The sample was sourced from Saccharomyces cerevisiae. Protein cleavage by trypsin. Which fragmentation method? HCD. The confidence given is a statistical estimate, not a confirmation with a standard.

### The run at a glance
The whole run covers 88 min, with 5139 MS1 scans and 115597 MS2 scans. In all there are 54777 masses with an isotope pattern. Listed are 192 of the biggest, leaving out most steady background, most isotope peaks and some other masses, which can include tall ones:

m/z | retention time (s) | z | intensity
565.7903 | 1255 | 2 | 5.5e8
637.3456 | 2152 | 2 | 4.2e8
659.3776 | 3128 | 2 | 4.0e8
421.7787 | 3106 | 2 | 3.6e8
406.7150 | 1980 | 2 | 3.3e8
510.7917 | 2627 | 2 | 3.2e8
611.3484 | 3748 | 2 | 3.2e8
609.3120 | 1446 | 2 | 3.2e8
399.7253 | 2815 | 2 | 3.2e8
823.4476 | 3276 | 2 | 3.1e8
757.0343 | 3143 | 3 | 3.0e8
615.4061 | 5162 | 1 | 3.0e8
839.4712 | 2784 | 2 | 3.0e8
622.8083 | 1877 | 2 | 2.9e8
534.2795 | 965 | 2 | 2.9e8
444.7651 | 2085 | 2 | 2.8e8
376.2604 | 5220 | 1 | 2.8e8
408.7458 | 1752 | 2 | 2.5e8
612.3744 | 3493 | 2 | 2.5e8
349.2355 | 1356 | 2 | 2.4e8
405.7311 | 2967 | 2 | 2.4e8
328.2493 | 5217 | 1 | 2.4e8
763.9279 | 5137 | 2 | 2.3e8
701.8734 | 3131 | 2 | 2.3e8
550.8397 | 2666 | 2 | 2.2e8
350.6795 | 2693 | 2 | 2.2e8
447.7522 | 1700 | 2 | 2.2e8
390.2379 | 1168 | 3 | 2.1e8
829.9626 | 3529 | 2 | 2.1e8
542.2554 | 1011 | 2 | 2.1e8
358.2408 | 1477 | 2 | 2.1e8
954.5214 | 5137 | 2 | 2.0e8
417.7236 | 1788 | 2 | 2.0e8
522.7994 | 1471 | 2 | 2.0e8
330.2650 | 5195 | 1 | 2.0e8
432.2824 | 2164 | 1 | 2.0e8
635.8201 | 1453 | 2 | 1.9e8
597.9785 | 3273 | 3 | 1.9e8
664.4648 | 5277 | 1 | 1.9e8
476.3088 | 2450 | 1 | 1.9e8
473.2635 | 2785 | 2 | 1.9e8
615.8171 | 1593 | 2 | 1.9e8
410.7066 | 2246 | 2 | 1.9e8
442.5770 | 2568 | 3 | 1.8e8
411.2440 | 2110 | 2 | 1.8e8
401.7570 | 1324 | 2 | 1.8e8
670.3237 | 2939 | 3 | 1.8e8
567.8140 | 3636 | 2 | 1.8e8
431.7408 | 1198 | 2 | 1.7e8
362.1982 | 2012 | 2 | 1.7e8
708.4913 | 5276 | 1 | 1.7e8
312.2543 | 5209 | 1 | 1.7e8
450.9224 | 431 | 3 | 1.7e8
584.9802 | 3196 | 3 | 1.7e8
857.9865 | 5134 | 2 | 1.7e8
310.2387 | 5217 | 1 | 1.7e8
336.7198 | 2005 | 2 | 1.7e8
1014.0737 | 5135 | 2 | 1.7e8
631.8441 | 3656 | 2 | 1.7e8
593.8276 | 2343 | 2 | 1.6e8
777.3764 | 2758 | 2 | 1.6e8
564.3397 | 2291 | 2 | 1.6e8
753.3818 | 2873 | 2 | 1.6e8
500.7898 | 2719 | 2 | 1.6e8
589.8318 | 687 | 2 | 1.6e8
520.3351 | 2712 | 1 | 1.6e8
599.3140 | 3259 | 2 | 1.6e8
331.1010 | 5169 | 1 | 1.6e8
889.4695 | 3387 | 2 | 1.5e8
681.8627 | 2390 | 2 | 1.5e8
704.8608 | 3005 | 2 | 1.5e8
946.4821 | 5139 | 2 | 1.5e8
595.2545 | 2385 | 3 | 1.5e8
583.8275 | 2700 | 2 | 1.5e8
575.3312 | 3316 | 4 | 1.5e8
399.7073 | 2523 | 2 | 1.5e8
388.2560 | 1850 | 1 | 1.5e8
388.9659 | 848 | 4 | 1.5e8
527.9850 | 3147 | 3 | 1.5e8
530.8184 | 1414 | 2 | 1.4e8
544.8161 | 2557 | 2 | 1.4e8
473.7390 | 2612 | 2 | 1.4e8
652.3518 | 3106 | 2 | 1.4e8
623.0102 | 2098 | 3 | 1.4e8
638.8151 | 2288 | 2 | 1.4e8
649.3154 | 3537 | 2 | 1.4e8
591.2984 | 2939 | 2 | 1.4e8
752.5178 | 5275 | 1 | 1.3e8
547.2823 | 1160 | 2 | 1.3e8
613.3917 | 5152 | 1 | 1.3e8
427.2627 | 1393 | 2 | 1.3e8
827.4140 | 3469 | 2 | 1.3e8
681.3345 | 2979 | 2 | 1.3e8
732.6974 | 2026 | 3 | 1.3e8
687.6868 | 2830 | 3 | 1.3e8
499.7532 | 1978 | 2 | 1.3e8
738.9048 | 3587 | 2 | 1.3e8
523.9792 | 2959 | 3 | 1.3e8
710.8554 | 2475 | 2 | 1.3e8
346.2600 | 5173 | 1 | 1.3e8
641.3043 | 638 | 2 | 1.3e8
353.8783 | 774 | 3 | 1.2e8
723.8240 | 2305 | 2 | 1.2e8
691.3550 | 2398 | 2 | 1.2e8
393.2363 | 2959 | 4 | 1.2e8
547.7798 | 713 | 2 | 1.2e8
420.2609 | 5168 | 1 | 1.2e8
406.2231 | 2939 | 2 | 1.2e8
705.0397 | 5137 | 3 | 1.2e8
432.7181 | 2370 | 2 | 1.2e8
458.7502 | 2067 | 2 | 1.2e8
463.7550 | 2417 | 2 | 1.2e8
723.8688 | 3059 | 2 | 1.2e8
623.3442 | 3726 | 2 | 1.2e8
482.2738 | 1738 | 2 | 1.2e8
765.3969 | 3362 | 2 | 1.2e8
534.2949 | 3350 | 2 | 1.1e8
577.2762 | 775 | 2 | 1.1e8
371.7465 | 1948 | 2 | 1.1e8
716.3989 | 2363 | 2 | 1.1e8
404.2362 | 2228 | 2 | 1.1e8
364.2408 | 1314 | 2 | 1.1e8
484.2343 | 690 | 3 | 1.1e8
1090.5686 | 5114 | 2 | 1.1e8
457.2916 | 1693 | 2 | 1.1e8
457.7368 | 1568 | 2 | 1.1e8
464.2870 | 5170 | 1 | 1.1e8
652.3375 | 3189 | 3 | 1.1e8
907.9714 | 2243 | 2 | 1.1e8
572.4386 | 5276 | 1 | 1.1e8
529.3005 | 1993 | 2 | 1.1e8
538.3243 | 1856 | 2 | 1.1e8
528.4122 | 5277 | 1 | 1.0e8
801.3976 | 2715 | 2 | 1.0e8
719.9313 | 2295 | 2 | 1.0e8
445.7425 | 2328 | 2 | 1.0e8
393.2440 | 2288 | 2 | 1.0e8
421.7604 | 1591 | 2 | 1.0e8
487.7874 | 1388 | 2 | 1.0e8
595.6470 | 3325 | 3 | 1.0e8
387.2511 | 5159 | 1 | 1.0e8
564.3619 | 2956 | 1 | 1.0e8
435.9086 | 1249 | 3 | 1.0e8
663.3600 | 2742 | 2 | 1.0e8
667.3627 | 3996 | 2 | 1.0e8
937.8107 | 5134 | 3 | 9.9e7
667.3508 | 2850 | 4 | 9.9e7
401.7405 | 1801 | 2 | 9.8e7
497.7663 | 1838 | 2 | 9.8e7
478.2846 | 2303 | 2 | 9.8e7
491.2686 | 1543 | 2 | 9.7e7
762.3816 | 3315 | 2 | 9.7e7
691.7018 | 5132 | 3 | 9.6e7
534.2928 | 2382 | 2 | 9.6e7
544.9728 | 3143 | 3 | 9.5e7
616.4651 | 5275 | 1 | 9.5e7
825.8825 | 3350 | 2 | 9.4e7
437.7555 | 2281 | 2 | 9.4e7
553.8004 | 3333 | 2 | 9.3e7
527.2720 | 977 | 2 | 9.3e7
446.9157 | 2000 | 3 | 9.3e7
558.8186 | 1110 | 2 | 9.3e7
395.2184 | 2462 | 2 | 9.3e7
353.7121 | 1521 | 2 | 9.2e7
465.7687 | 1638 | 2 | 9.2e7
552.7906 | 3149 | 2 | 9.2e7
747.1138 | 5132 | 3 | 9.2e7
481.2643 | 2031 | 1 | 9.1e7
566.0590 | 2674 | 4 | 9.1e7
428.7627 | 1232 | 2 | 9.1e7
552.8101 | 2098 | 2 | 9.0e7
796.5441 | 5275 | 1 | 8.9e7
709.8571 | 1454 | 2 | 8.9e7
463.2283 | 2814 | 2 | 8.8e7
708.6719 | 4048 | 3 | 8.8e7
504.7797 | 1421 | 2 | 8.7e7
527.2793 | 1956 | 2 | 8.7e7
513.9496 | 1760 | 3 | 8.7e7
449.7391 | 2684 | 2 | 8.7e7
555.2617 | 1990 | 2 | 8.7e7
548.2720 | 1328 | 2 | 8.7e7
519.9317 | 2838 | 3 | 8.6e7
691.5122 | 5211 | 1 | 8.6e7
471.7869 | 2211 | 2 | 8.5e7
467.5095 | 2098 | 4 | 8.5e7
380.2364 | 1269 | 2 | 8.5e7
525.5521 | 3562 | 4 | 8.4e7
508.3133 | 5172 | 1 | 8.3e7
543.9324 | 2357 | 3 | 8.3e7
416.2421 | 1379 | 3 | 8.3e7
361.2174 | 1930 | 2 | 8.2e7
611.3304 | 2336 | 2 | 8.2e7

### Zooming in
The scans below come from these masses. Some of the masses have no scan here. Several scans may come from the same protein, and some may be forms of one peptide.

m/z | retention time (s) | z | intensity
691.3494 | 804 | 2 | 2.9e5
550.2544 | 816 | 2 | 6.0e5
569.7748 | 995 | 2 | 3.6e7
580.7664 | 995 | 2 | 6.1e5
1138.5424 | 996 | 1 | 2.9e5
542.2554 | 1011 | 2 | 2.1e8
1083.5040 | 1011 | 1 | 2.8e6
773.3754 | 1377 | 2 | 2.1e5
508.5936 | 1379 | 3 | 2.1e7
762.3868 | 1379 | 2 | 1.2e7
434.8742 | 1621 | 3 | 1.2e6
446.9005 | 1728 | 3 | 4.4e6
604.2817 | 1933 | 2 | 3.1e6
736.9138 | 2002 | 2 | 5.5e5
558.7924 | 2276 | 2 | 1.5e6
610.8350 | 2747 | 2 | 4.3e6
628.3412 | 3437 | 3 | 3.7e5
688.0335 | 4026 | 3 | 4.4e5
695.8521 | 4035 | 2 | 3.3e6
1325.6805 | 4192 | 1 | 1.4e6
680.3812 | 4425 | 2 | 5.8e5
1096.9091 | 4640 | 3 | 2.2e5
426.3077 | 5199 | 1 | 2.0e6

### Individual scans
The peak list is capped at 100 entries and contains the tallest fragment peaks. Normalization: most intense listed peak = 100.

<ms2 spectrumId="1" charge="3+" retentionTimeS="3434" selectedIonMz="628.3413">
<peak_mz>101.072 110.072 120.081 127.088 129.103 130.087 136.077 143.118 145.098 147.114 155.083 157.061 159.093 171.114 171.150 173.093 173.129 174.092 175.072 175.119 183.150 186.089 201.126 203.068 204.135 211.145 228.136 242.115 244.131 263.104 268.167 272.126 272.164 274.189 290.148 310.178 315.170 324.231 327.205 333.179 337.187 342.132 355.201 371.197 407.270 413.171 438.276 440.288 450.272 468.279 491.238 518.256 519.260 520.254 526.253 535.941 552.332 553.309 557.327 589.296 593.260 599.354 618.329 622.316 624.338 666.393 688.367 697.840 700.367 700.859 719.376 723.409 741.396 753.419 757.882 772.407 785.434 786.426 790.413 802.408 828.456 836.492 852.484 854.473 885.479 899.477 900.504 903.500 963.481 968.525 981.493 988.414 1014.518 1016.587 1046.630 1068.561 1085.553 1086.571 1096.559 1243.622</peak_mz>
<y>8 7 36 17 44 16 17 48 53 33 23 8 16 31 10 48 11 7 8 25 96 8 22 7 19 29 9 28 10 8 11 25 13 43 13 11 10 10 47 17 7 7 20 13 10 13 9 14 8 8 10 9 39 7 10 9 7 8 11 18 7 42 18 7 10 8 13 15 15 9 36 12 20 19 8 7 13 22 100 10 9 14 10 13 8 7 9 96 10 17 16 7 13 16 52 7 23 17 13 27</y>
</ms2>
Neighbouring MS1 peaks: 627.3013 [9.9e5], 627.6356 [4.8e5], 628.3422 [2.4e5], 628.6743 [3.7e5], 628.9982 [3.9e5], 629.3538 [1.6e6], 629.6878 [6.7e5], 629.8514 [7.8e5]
Fragment ions: b2-NH3++ 127.088; y1 175.119; y2 290.148; b6++ 371.197; y4 518.256; y5 589.296; y6 688.367; b6 741.396; y7 802.408; b7 854.473; b8 968.525
Top hit: IRNEDLLNLNVALDDR
Match probability: 90%

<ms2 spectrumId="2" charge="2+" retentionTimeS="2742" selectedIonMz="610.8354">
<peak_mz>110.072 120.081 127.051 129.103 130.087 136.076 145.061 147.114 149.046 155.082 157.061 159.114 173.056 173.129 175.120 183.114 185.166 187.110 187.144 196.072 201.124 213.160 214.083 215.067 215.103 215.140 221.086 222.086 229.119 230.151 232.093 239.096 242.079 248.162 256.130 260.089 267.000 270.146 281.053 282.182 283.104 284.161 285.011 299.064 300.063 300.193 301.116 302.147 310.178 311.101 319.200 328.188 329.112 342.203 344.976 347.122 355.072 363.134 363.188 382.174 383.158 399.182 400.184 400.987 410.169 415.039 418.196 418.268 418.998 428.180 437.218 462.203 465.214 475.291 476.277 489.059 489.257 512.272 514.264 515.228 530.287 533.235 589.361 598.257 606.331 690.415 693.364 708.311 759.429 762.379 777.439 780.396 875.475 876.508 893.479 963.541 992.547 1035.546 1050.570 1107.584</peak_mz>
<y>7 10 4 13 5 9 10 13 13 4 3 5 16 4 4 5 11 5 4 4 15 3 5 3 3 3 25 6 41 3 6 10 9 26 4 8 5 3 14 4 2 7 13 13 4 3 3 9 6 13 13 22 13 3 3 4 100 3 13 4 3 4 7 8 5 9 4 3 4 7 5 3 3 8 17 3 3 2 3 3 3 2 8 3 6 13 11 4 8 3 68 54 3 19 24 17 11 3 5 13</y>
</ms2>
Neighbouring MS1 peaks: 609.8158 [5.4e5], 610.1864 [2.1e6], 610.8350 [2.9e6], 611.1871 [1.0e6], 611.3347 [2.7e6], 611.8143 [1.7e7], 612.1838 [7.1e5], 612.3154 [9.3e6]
Fragment ions: y1-H2O 129.103; y1-NH3 130.087; y1 147.114; a2 201.124; b2 229.119; y2-H2O 230.151; y2 248.162; a3 300.193; b3-H2O 310.178; y3 319.200; b3 328.188; internal SSMG 363.134; y4 418.268; y5 475.291; y6 606.331; y7 693.364; y8-H2O 762.379; y8 780.396; y9-H2O 875.475; y9 893.479; y10 992.547; y11 1107.584
Top hit: IDVISSMGVATK
Match probability: 99%

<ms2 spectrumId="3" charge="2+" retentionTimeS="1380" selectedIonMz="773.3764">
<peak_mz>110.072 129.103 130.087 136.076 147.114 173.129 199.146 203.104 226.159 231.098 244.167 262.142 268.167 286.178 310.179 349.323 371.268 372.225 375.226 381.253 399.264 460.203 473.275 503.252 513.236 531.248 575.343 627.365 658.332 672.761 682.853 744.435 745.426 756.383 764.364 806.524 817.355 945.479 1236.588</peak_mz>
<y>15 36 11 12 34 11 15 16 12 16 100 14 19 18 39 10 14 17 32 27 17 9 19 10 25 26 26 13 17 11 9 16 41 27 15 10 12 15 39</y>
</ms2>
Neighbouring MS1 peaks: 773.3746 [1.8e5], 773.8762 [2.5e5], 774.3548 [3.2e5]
Fragment ions: y1-H2O 129.103; y1-NH3 130.087; immonium Y 136.076; y1 147.114; a2 203.104; b2 231.098; y2 310.179; y11++ 658.332; parent-H2O++ 764.364; y8 945.479; b11 1236.588
Top hit: TEEQLKEAGIDYK plus a sodium ion in place of a proton (+21.982 Da), site not determined
Match probability: 40%

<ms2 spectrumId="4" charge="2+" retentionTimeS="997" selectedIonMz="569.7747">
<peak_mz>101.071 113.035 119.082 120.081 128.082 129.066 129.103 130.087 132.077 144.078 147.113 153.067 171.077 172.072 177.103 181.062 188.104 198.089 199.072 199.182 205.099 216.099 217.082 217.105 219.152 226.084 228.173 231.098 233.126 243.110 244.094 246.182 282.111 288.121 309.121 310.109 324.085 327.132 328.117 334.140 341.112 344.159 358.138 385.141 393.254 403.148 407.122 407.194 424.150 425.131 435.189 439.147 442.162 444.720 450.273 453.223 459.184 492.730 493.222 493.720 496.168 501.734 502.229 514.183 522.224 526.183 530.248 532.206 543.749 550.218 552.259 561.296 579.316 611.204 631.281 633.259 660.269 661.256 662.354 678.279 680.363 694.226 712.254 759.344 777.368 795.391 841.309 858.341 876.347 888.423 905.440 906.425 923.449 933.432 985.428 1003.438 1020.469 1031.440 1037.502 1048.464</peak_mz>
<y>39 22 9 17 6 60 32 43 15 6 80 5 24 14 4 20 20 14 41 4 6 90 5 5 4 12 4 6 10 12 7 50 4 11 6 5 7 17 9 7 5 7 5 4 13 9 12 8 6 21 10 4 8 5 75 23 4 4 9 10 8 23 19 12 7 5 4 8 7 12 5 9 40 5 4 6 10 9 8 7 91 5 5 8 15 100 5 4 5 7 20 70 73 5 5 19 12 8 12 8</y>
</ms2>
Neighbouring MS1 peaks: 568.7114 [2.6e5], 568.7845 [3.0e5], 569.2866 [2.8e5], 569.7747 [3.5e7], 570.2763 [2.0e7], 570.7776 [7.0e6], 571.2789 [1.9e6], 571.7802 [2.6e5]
Fragment ions: immonium Q 101.071; immonium F 120.081; y1-H2O 129.103; y1-NH3 130.087; y1 147.113; internal GF-CO 177.103; a2 188.104; b2-H2O 198.089; b2-NH3 199.072; internal GF 205.099; b2 216.099; internal DT 217.082; y2-H2O 228.173; internal TE 231.098; internal NQ 243.110; internal QD 244.094; y2 246.182; internal TEG 288.121; b3-NH3 327.132; internal EGF 334.140; b3 344.159; internal NQD 358.138; y3 393.254; internal DTEG 403.148; internal TEGF 435.189; b4-NH3 442.162; y4 450.273; y8-H2O++ 453.223; b4 459.184; y5 579.316; y6-H2O 662.354; y6 680.363; y7 795.391; b8-NH3 876.347; y8-H2O 905.440; y8-NH3 906.425; y8 923.449; y9-NH3 1020.469; y9 1037.502
Top hit: TNQDTEGFVK
Match probability: 99%

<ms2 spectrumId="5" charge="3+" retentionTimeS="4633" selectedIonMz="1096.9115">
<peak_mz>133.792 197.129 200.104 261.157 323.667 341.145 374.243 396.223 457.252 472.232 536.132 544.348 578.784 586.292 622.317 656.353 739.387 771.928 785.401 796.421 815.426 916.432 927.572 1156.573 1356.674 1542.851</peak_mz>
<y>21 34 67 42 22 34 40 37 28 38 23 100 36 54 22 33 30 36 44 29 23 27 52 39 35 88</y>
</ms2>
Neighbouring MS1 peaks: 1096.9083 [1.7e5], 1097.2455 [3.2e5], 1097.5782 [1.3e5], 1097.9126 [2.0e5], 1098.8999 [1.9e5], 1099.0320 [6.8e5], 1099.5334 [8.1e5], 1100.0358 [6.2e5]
Fragment ions: none made
Top hit: unidentified

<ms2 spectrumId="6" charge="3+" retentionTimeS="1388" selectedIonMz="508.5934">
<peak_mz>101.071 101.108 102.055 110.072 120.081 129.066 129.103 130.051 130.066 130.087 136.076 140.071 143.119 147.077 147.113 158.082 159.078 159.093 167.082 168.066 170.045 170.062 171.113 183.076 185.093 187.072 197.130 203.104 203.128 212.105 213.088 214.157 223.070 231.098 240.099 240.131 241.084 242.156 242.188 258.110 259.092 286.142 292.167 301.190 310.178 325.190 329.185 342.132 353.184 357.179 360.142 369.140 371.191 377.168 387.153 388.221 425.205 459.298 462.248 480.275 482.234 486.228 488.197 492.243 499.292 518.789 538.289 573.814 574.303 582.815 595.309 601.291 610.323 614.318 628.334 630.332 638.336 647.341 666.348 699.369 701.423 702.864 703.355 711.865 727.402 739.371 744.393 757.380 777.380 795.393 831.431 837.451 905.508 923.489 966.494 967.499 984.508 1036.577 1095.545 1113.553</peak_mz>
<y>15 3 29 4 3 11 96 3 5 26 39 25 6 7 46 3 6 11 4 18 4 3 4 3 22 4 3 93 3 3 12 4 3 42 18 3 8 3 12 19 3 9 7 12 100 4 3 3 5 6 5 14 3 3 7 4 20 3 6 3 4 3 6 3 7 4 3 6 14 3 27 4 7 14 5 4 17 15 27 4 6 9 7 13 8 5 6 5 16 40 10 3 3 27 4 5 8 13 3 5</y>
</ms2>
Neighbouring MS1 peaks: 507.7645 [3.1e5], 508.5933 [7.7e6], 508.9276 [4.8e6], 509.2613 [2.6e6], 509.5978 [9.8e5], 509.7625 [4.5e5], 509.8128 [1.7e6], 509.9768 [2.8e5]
Fragment ions: immonium Q 101.071; immonium K 101.108; immonium E 102.055; internal AG 129.066; y1-H2O 129.103; y1-NH3 130.087; immonium Y 136.076; internal GI-CO 143.119; y2-NH3++ 147.077; y1 147.113; internal GI 171.113; a2 203.104; b2-H2O 213.088; b2 231.098; internal EQ-H2O 240.099; internal EE-H2O 241.084; internal LK 242.188; internal EQ 258.110; internal EE 259.092; internal GID 286.142; y2-H2O 292.167; y2 310.178; internal KEA 329.185; b3-H2O 342.132; internal EQL-H2O 353.184; internal AGID 357.179; b3 360.142; internal EEQ-H2O 369.140; internal EQL 371.191; internal EEQ 387.153; y3 425.205; y8++ 462.248; b4 488.197; internal EQLK 499.292; y9++ 518.789; y4 538.289; y10-H2O++ 573.814; y10-NH3++ 574.303; y10++ 582.815; y5 595.309; b5 601.291; y11-H2O++ 638.336; y11++ 647.341; y6 666.348; y12-H2O++ 702.864; y12-NH3++ 703.355; y12++ 711.865; y7-H2O 777.380; y7 795.393; y8 923.489; y9 1036.577
Top hit: TEEQLKEAGIDYK
Match probability: 99%

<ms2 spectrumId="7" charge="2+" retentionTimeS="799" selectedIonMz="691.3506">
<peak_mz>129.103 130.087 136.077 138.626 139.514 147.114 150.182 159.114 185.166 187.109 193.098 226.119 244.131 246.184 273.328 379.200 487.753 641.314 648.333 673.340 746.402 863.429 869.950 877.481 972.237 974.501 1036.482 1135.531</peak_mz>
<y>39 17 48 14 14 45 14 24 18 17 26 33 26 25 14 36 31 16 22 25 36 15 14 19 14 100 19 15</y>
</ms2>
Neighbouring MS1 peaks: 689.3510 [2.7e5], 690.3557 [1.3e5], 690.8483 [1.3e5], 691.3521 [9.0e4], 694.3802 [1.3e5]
Fragment ions: y1-H2O 129.103; y1-NH3 130.087; immonium Y 136.077; y1 147.114; a2 159.114; b2 187.109; b3-H2O 226.119; b3 244.131; y2 246.184; y8++ 487.753; y11++ 641.314; y6 746.402; y8 974.501; b10 1135.531
Top hit: VSGYPMKENEVK selected as M+1
Match probability: 99%

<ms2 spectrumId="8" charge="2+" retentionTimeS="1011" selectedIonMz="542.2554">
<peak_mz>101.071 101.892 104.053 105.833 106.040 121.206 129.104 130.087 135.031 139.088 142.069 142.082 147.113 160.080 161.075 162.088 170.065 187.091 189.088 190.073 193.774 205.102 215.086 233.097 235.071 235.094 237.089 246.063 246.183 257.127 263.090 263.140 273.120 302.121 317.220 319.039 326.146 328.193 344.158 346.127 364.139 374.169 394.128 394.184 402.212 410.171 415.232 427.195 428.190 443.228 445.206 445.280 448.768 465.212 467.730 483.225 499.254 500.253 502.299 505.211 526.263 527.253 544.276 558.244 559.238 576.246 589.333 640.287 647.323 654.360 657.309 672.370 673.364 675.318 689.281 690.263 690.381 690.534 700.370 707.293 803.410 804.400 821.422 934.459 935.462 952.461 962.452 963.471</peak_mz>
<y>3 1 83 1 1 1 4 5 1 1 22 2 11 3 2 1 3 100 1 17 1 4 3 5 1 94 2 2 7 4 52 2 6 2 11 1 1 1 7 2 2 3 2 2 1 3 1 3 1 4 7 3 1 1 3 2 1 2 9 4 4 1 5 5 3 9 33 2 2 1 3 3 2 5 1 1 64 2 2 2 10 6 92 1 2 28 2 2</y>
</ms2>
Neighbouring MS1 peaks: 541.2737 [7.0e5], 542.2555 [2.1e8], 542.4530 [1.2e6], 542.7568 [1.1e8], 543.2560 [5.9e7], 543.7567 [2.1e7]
Fragment ions: immonium Q 101.071; immonium M 104.053; y1-H2O 129.104; y1-NH3 130.087; y1 147.113; internal TS 189.088; internal MT-CO 205.102; internal MT-H2O 215.086; internal MT 233.097; a2 235.094; y2 246.183; internal GQA 257.127; b2 263.090; internal SGQ 273.120; y3 317.220; internal SGQA 344.158; internal MMT-H2O 346.127; internal MMT 364.139; internal TSGQ 374.169; b3 394.128; y8-H2O++ 402.212; y4 445.280; y9-H2O++ 467.730; y5 502.299; y6 589.333; y7-H2O 672.370; y7 690.381; y8-H2O 803.410; y8-NH3 804.400; y8 821.422; y9-H2O 934.459; y9 952.461
Top hit: MMMTSGQAVK
Match probability: 99%

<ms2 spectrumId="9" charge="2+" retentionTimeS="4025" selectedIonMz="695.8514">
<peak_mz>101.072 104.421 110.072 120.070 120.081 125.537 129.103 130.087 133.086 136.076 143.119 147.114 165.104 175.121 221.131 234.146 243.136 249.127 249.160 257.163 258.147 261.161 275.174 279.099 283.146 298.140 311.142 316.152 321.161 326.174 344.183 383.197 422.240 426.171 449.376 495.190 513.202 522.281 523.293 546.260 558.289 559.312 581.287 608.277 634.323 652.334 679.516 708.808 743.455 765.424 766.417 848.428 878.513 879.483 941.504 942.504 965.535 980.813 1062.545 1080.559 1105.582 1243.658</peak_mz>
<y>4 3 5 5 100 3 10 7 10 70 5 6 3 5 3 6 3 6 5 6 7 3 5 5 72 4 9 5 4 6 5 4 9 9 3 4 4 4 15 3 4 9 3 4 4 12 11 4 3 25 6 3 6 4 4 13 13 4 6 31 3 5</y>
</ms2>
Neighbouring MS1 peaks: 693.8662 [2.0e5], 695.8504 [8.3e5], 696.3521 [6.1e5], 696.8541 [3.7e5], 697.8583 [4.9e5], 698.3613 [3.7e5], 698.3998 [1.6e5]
Fragment ions: immonium Q 101.072; immonium F 120.081; y1-H2O 129.103; y1-NH3 130.087; immonium Y 136.076; y1 147.114; internal TF-CO 221.131; internal LE 243.136; internal TF 249.127; y2-H2O 257.163; y2-NH3 258.147; y2 275.174; internal YD 279.099; a2 283.146; internal DSI-H2O 298.140; b2 311.142; internal DSI 316.152; internal LET-H2O 326.174; internal LET 344.183; y3 422.240; b3 426.171; b4-H2O 495.190; b4 513.202; y4 523.293; b5-H2O 608.277; y5-H2O 634.323; y5 652.334; y6 765.424; y7 878.513; y8 965.535; y9-H2O 1062.545; y9 1080.559
Top hit: FYDSILETFQK
Match probability: 99%

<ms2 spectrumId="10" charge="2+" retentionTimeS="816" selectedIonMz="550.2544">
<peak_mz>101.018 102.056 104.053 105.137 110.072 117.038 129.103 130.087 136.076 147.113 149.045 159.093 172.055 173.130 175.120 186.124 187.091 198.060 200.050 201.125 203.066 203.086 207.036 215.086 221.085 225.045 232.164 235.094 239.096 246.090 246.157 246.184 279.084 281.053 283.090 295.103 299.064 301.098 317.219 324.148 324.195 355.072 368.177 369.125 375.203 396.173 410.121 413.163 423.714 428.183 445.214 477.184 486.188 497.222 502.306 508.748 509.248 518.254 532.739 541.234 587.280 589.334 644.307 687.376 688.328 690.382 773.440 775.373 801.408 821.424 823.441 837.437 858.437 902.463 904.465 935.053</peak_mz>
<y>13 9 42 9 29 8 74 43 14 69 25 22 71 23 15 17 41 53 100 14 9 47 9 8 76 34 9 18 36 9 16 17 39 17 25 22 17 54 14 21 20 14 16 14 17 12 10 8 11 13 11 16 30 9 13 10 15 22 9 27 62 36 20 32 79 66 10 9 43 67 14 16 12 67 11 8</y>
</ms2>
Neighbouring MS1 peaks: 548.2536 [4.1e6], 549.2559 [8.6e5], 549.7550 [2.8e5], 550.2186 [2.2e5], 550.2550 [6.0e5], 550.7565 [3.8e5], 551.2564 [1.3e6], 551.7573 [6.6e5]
Against scan 8, the neutral mass is about 16.00 Da heavier. The peaks in common include scan 8's y1, y2, y3, y5, y6, y7 and y8. Moved by the same mass: that scan's b2 to 279.084, b3 to 410.121.
Fragment ions: immonium M 104.053; y1-H2O 129.103; y1-NH3 130.087; y1 147.113; b2-CH4SO 215.086; y2 246.184; b2 279.084; y3 317.219; b3 410.121; y5 502.306; parent-CH4SO++ 518.254; y6 589.334; y7 690.382; y8 821.424
Top hit: M(ox)MMTSGQAVK
Match probability: 55%
Other contenders: MM(ox)MTSGQAVK, 40%

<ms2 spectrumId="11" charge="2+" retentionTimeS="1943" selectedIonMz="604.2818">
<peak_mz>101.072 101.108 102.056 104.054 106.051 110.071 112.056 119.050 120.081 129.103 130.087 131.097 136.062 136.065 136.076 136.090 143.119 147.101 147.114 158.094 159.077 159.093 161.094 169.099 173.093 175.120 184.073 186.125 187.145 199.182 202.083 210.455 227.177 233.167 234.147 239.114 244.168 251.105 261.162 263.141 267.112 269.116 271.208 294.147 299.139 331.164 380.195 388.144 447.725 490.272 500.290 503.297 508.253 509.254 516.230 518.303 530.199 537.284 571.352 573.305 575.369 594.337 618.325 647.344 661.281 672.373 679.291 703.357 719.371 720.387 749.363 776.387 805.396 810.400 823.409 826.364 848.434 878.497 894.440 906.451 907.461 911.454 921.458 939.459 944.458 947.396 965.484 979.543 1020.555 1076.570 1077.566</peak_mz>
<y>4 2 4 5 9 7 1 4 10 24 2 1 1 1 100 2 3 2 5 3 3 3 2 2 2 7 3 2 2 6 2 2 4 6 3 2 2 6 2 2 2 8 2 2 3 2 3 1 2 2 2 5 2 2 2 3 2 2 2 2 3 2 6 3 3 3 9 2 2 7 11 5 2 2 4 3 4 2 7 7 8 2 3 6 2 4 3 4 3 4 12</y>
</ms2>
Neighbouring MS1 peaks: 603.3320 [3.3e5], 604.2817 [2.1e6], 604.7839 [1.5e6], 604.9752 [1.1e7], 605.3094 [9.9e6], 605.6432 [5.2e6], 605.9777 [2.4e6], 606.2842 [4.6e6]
Fragment ions: immonium K 101.108; immonium E 102.056; y1 106.051; immonium F 120.081; immonium Y 136.076; a2 233.167; y2-H2O 251.105; b2 261.162; y2 269.116; b4-H2O 500.290; b4 518.303; b5 647.344; b6 776.387; a7 911.454; b7 939.459
Top hit: LFKEEEYYS
Match probability: 99%

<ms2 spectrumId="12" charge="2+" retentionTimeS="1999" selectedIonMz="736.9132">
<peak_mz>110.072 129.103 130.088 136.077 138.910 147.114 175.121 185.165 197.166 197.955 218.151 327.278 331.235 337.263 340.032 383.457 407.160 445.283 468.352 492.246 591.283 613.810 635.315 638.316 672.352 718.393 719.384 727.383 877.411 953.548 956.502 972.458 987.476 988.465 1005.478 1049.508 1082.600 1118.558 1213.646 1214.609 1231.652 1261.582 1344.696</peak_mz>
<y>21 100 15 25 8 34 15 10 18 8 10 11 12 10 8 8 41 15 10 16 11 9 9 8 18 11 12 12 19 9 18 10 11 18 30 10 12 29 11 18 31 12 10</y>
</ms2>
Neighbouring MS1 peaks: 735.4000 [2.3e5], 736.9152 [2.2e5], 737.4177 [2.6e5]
Fragment ions: y1-H2O 129.103; y1-NH3 130.088; y1 147.114; a3 327.278; b3-H2O 337.263; b4 468.352; y5 635.315; y7 877.411; b8 953.548; y8-H2O 987.476; y8-NH3 988.465; y8 1005.478; b9 1082.600; y9 1118.558; b10 1213.646; y10-NH3 1214.609; y10 1231.652; y11 1344.696
Top hit: KLLIQNQDEMLK
Match probability: 65%
Other contenders: KILIQNQDEMIK, 30%

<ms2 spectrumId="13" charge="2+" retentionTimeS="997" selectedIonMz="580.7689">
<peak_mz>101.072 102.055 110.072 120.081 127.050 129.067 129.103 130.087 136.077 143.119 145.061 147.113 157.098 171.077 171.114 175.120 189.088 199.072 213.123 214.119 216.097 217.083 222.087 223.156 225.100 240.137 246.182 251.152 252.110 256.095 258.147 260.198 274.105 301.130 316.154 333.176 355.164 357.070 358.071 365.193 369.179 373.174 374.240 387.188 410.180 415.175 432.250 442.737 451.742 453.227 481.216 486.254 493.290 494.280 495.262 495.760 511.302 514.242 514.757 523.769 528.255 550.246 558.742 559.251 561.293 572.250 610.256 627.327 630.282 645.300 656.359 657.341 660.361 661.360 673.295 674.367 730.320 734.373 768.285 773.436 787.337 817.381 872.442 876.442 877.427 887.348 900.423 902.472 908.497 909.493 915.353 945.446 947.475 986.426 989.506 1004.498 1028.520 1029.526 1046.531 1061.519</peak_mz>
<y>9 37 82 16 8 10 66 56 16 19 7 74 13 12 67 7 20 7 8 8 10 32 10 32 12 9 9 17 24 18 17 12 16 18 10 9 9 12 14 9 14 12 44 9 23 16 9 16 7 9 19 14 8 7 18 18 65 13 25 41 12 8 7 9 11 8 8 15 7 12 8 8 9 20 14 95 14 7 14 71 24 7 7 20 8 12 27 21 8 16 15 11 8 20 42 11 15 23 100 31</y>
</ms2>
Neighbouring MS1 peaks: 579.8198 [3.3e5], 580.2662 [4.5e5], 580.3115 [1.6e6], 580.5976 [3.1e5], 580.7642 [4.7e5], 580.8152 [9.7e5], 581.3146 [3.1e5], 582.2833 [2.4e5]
Fragment ions: immonium Q 101.072; immonium F 120.081; y1-H2O 129.103; y1-NH3 130.087; y1 147.113; b2-NH3 199.072; b2 216.097; y2 246.182; parent-NH3++ 572.250; b7 768.285; y7 817.381; b8 915.353; y8 945.446
Top hit: TNQDTEGFVK, carrying a sodium ion in place of a proton (+21.982 Da) at an undetermined site
Match probability: 35%

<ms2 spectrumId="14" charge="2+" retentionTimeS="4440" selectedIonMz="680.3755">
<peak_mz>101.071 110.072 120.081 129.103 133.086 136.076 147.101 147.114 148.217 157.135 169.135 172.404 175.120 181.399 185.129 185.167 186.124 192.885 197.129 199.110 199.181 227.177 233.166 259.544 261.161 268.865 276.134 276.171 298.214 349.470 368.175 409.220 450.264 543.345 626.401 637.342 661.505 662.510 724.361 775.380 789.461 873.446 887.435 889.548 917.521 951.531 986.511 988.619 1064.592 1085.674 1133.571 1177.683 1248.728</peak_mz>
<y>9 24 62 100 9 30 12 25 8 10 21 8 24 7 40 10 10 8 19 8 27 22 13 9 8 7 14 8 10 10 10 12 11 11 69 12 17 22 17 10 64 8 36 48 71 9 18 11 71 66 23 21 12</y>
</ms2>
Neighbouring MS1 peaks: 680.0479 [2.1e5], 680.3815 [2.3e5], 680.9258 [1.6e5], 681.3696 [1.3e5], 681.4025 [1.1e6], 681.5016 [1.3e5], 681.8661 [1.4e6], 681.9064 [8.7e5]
Fragment ions: immonium F 120.081; immonium Y 136.076; y1 175.120; a2 199.181; b2 227.177; y3 409.220; y5 637.342; y6 724.361; y7 887.435; b8 951.531; y8 986.511; y9 1133.571
Top hit: LLFVYSLDYAR
Match probability: 99%

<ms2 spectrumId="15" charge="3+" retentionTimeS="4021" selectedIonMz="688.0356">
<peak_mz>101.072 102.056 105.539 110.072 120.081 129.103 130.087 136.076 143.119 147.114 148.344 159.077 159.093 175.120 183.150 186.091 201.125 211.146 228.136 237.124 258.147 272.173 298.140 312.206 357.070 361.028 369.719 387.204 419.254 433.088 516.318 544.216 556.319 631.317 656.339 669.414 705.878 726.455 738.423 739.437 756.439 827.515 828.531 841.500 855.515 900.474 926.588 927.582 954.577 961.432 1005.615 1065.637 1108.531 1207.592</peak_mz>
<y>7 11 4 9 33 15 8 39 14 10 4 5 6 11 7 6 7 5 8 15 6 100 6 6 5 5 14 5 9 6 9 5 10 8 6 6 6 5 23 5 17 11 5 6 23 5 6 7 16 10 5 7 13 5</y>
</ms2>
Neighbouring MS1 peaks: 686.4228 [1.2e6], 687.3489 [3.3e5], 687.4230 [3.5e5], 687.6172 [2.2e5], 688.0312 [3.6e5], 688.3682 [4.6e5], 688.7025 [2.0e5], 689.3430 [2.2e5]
Fragment ions: immonium E 102.056; immonium F 120.081; internal TG 159.077; y1 175.120; internal IS 201.125; internal GIS 258.147; y2 272.173; b8-H2O++ 369.719; y3 387.204; b9-H2O++ 419.254; b6 556.319; y5 631.317; b7 669.414; b8-H2O 738.423; b8 756.439; a9 827.515; b9 855.515; a10 926.588; b10 954.577; y8 961.432; y9 1108.531; y10 1207.592
Top hit: RGIATGISVVFSNEMLDPR
Match probability: 99%

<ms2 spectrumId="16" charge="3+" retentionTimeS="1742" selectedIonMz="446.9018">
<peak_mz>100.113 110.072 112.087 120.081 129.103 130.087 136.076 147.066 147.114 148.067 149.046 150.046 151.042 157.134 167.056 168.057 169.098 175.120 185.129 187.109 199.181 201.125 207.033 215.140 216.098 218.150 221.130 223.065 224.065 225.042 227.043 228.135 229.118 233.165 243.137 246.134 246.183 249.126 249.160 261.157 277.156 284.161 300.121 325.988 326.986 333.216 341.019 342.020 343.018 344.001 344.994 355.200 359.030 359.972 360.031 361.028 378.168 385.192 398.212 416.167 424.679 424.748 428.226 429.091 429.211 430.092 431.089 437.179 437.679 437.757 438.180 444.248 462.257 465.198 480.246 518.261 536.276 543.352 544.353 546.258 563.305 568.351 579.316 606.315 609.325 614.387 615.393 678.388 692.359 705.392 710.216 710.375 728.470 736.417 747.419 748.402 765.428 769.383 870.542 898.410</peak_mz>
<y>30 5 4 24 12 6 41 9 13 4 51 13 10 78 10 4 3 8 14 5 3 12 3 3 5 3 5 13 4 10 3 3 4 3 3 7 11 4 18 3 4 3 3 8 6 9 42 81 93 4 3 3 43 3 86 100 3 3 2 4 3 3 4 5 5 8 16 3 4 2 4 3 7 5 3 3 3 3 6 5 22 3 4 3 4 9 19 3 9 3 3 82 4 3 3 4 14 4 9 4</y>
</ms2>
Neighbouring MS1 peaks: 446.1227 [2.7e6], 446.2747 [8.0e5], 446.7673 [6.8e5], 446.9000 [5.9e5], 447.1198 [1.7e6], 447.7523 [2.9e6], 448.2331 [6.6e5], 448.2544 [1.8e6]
Fragment ions: immonium H 110.072; y1-H2O 129.103; y1-NH3 130.087; immonium Y 136.076; y1 147.114; a2 187.109; y2 261.157; y6++ 385.192; y3 398.212; y5 606.315; y6 769.383; y7 898.410
Top hit: VDLLEYAHHNK
Match probability: 65%

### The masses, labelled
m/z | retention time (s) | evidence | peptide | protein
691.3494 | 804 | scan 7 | VSGYPMKENEVK selected as M+1 | TCD1
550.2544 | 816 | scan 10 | M(ox)MMTSGQAVK (site uncertain) | PET9 (or a close relative)
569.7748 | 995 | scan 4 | TNQDTEGFVK | LPD1
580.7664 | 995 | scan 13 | TNQDTEGFVK and a sodium ion in place of a proton (+21.982 Da), position not fixed by the fragments (only a guess) | LPD1, if the peptide is right
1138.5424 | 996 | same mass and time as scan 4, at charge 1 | TNQDTEGFVK | LPD1
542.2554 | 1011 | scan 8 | MMMTSGQAVK | PET9 (or a close relative)
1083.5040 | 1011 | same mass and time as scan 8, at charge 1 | MMMTSGQAVK | PET9 (or a close relative)
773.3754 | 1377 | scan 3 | TEEQLKEAGIDYK and a sodium ion in place of a proton (+21.982 Da), position not fixed by the fragments (only a guess) | LPD1, if the peptide is right
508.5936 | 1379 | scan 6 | TEEQLKEAGIDYK | LPD1
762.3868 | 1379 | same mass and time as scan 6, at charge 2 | TEEQLKEAGIDYK | LPD1
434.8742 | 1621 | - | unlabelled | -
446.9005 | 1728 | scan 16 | VDLLEYAHHNK (uncertain) | TCD1, if the peptide is right
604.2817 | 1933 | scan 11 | LFKEEEYYS | TCD1
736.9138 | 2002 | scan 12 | KLLIQNQDEMLK (I or L uncertain) | PET9 (or a close relative)
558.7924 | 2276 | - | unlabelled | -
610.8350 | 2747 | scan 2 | IDVISSMGVATK | TCD1
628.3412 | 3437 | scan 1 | IRNEDLLNLNVALDDR | YNL247W
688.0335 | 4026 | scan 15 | RGIATGISVVFSNEMLDPR | TCD1
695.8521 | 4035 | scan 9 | FYDSILETFQK | TCD1
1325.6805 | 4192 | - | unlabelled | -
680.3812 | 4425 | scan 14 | LLFVYSLDYAR | PET9 (or a close relative)
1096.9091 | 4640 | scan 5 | unlabelled | -
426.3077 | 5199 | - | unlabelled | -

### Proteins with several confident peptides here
- Scans 2, 7, 9, 11 and 15: 5 peptides of tRNA threonylcarbamoyladenosine dehydratase 1 (TCD1, P38756). These scans cover residues 194-205, 235-253, 301-312, 317-327 and 421-429 of its 429 residues. Scan 16 may belong here too.
- Scans 4 and 6: 2 peptides of Dihydrolipoyl dehydrogenase, mitochondrial (LPD1, P09624). These scans cover residues 396-408 and 422-431 of its 499 residues. Scans 3 and 13 may belong here too.
- Scans 8, 10, 12 and 14: 3 peptides of ADP,ATP carrier protein 2 (PET9, P18239). These scans cover residues 48-59, 142-152 and 255-264 of its 318 residues. Each could also come from a close relative.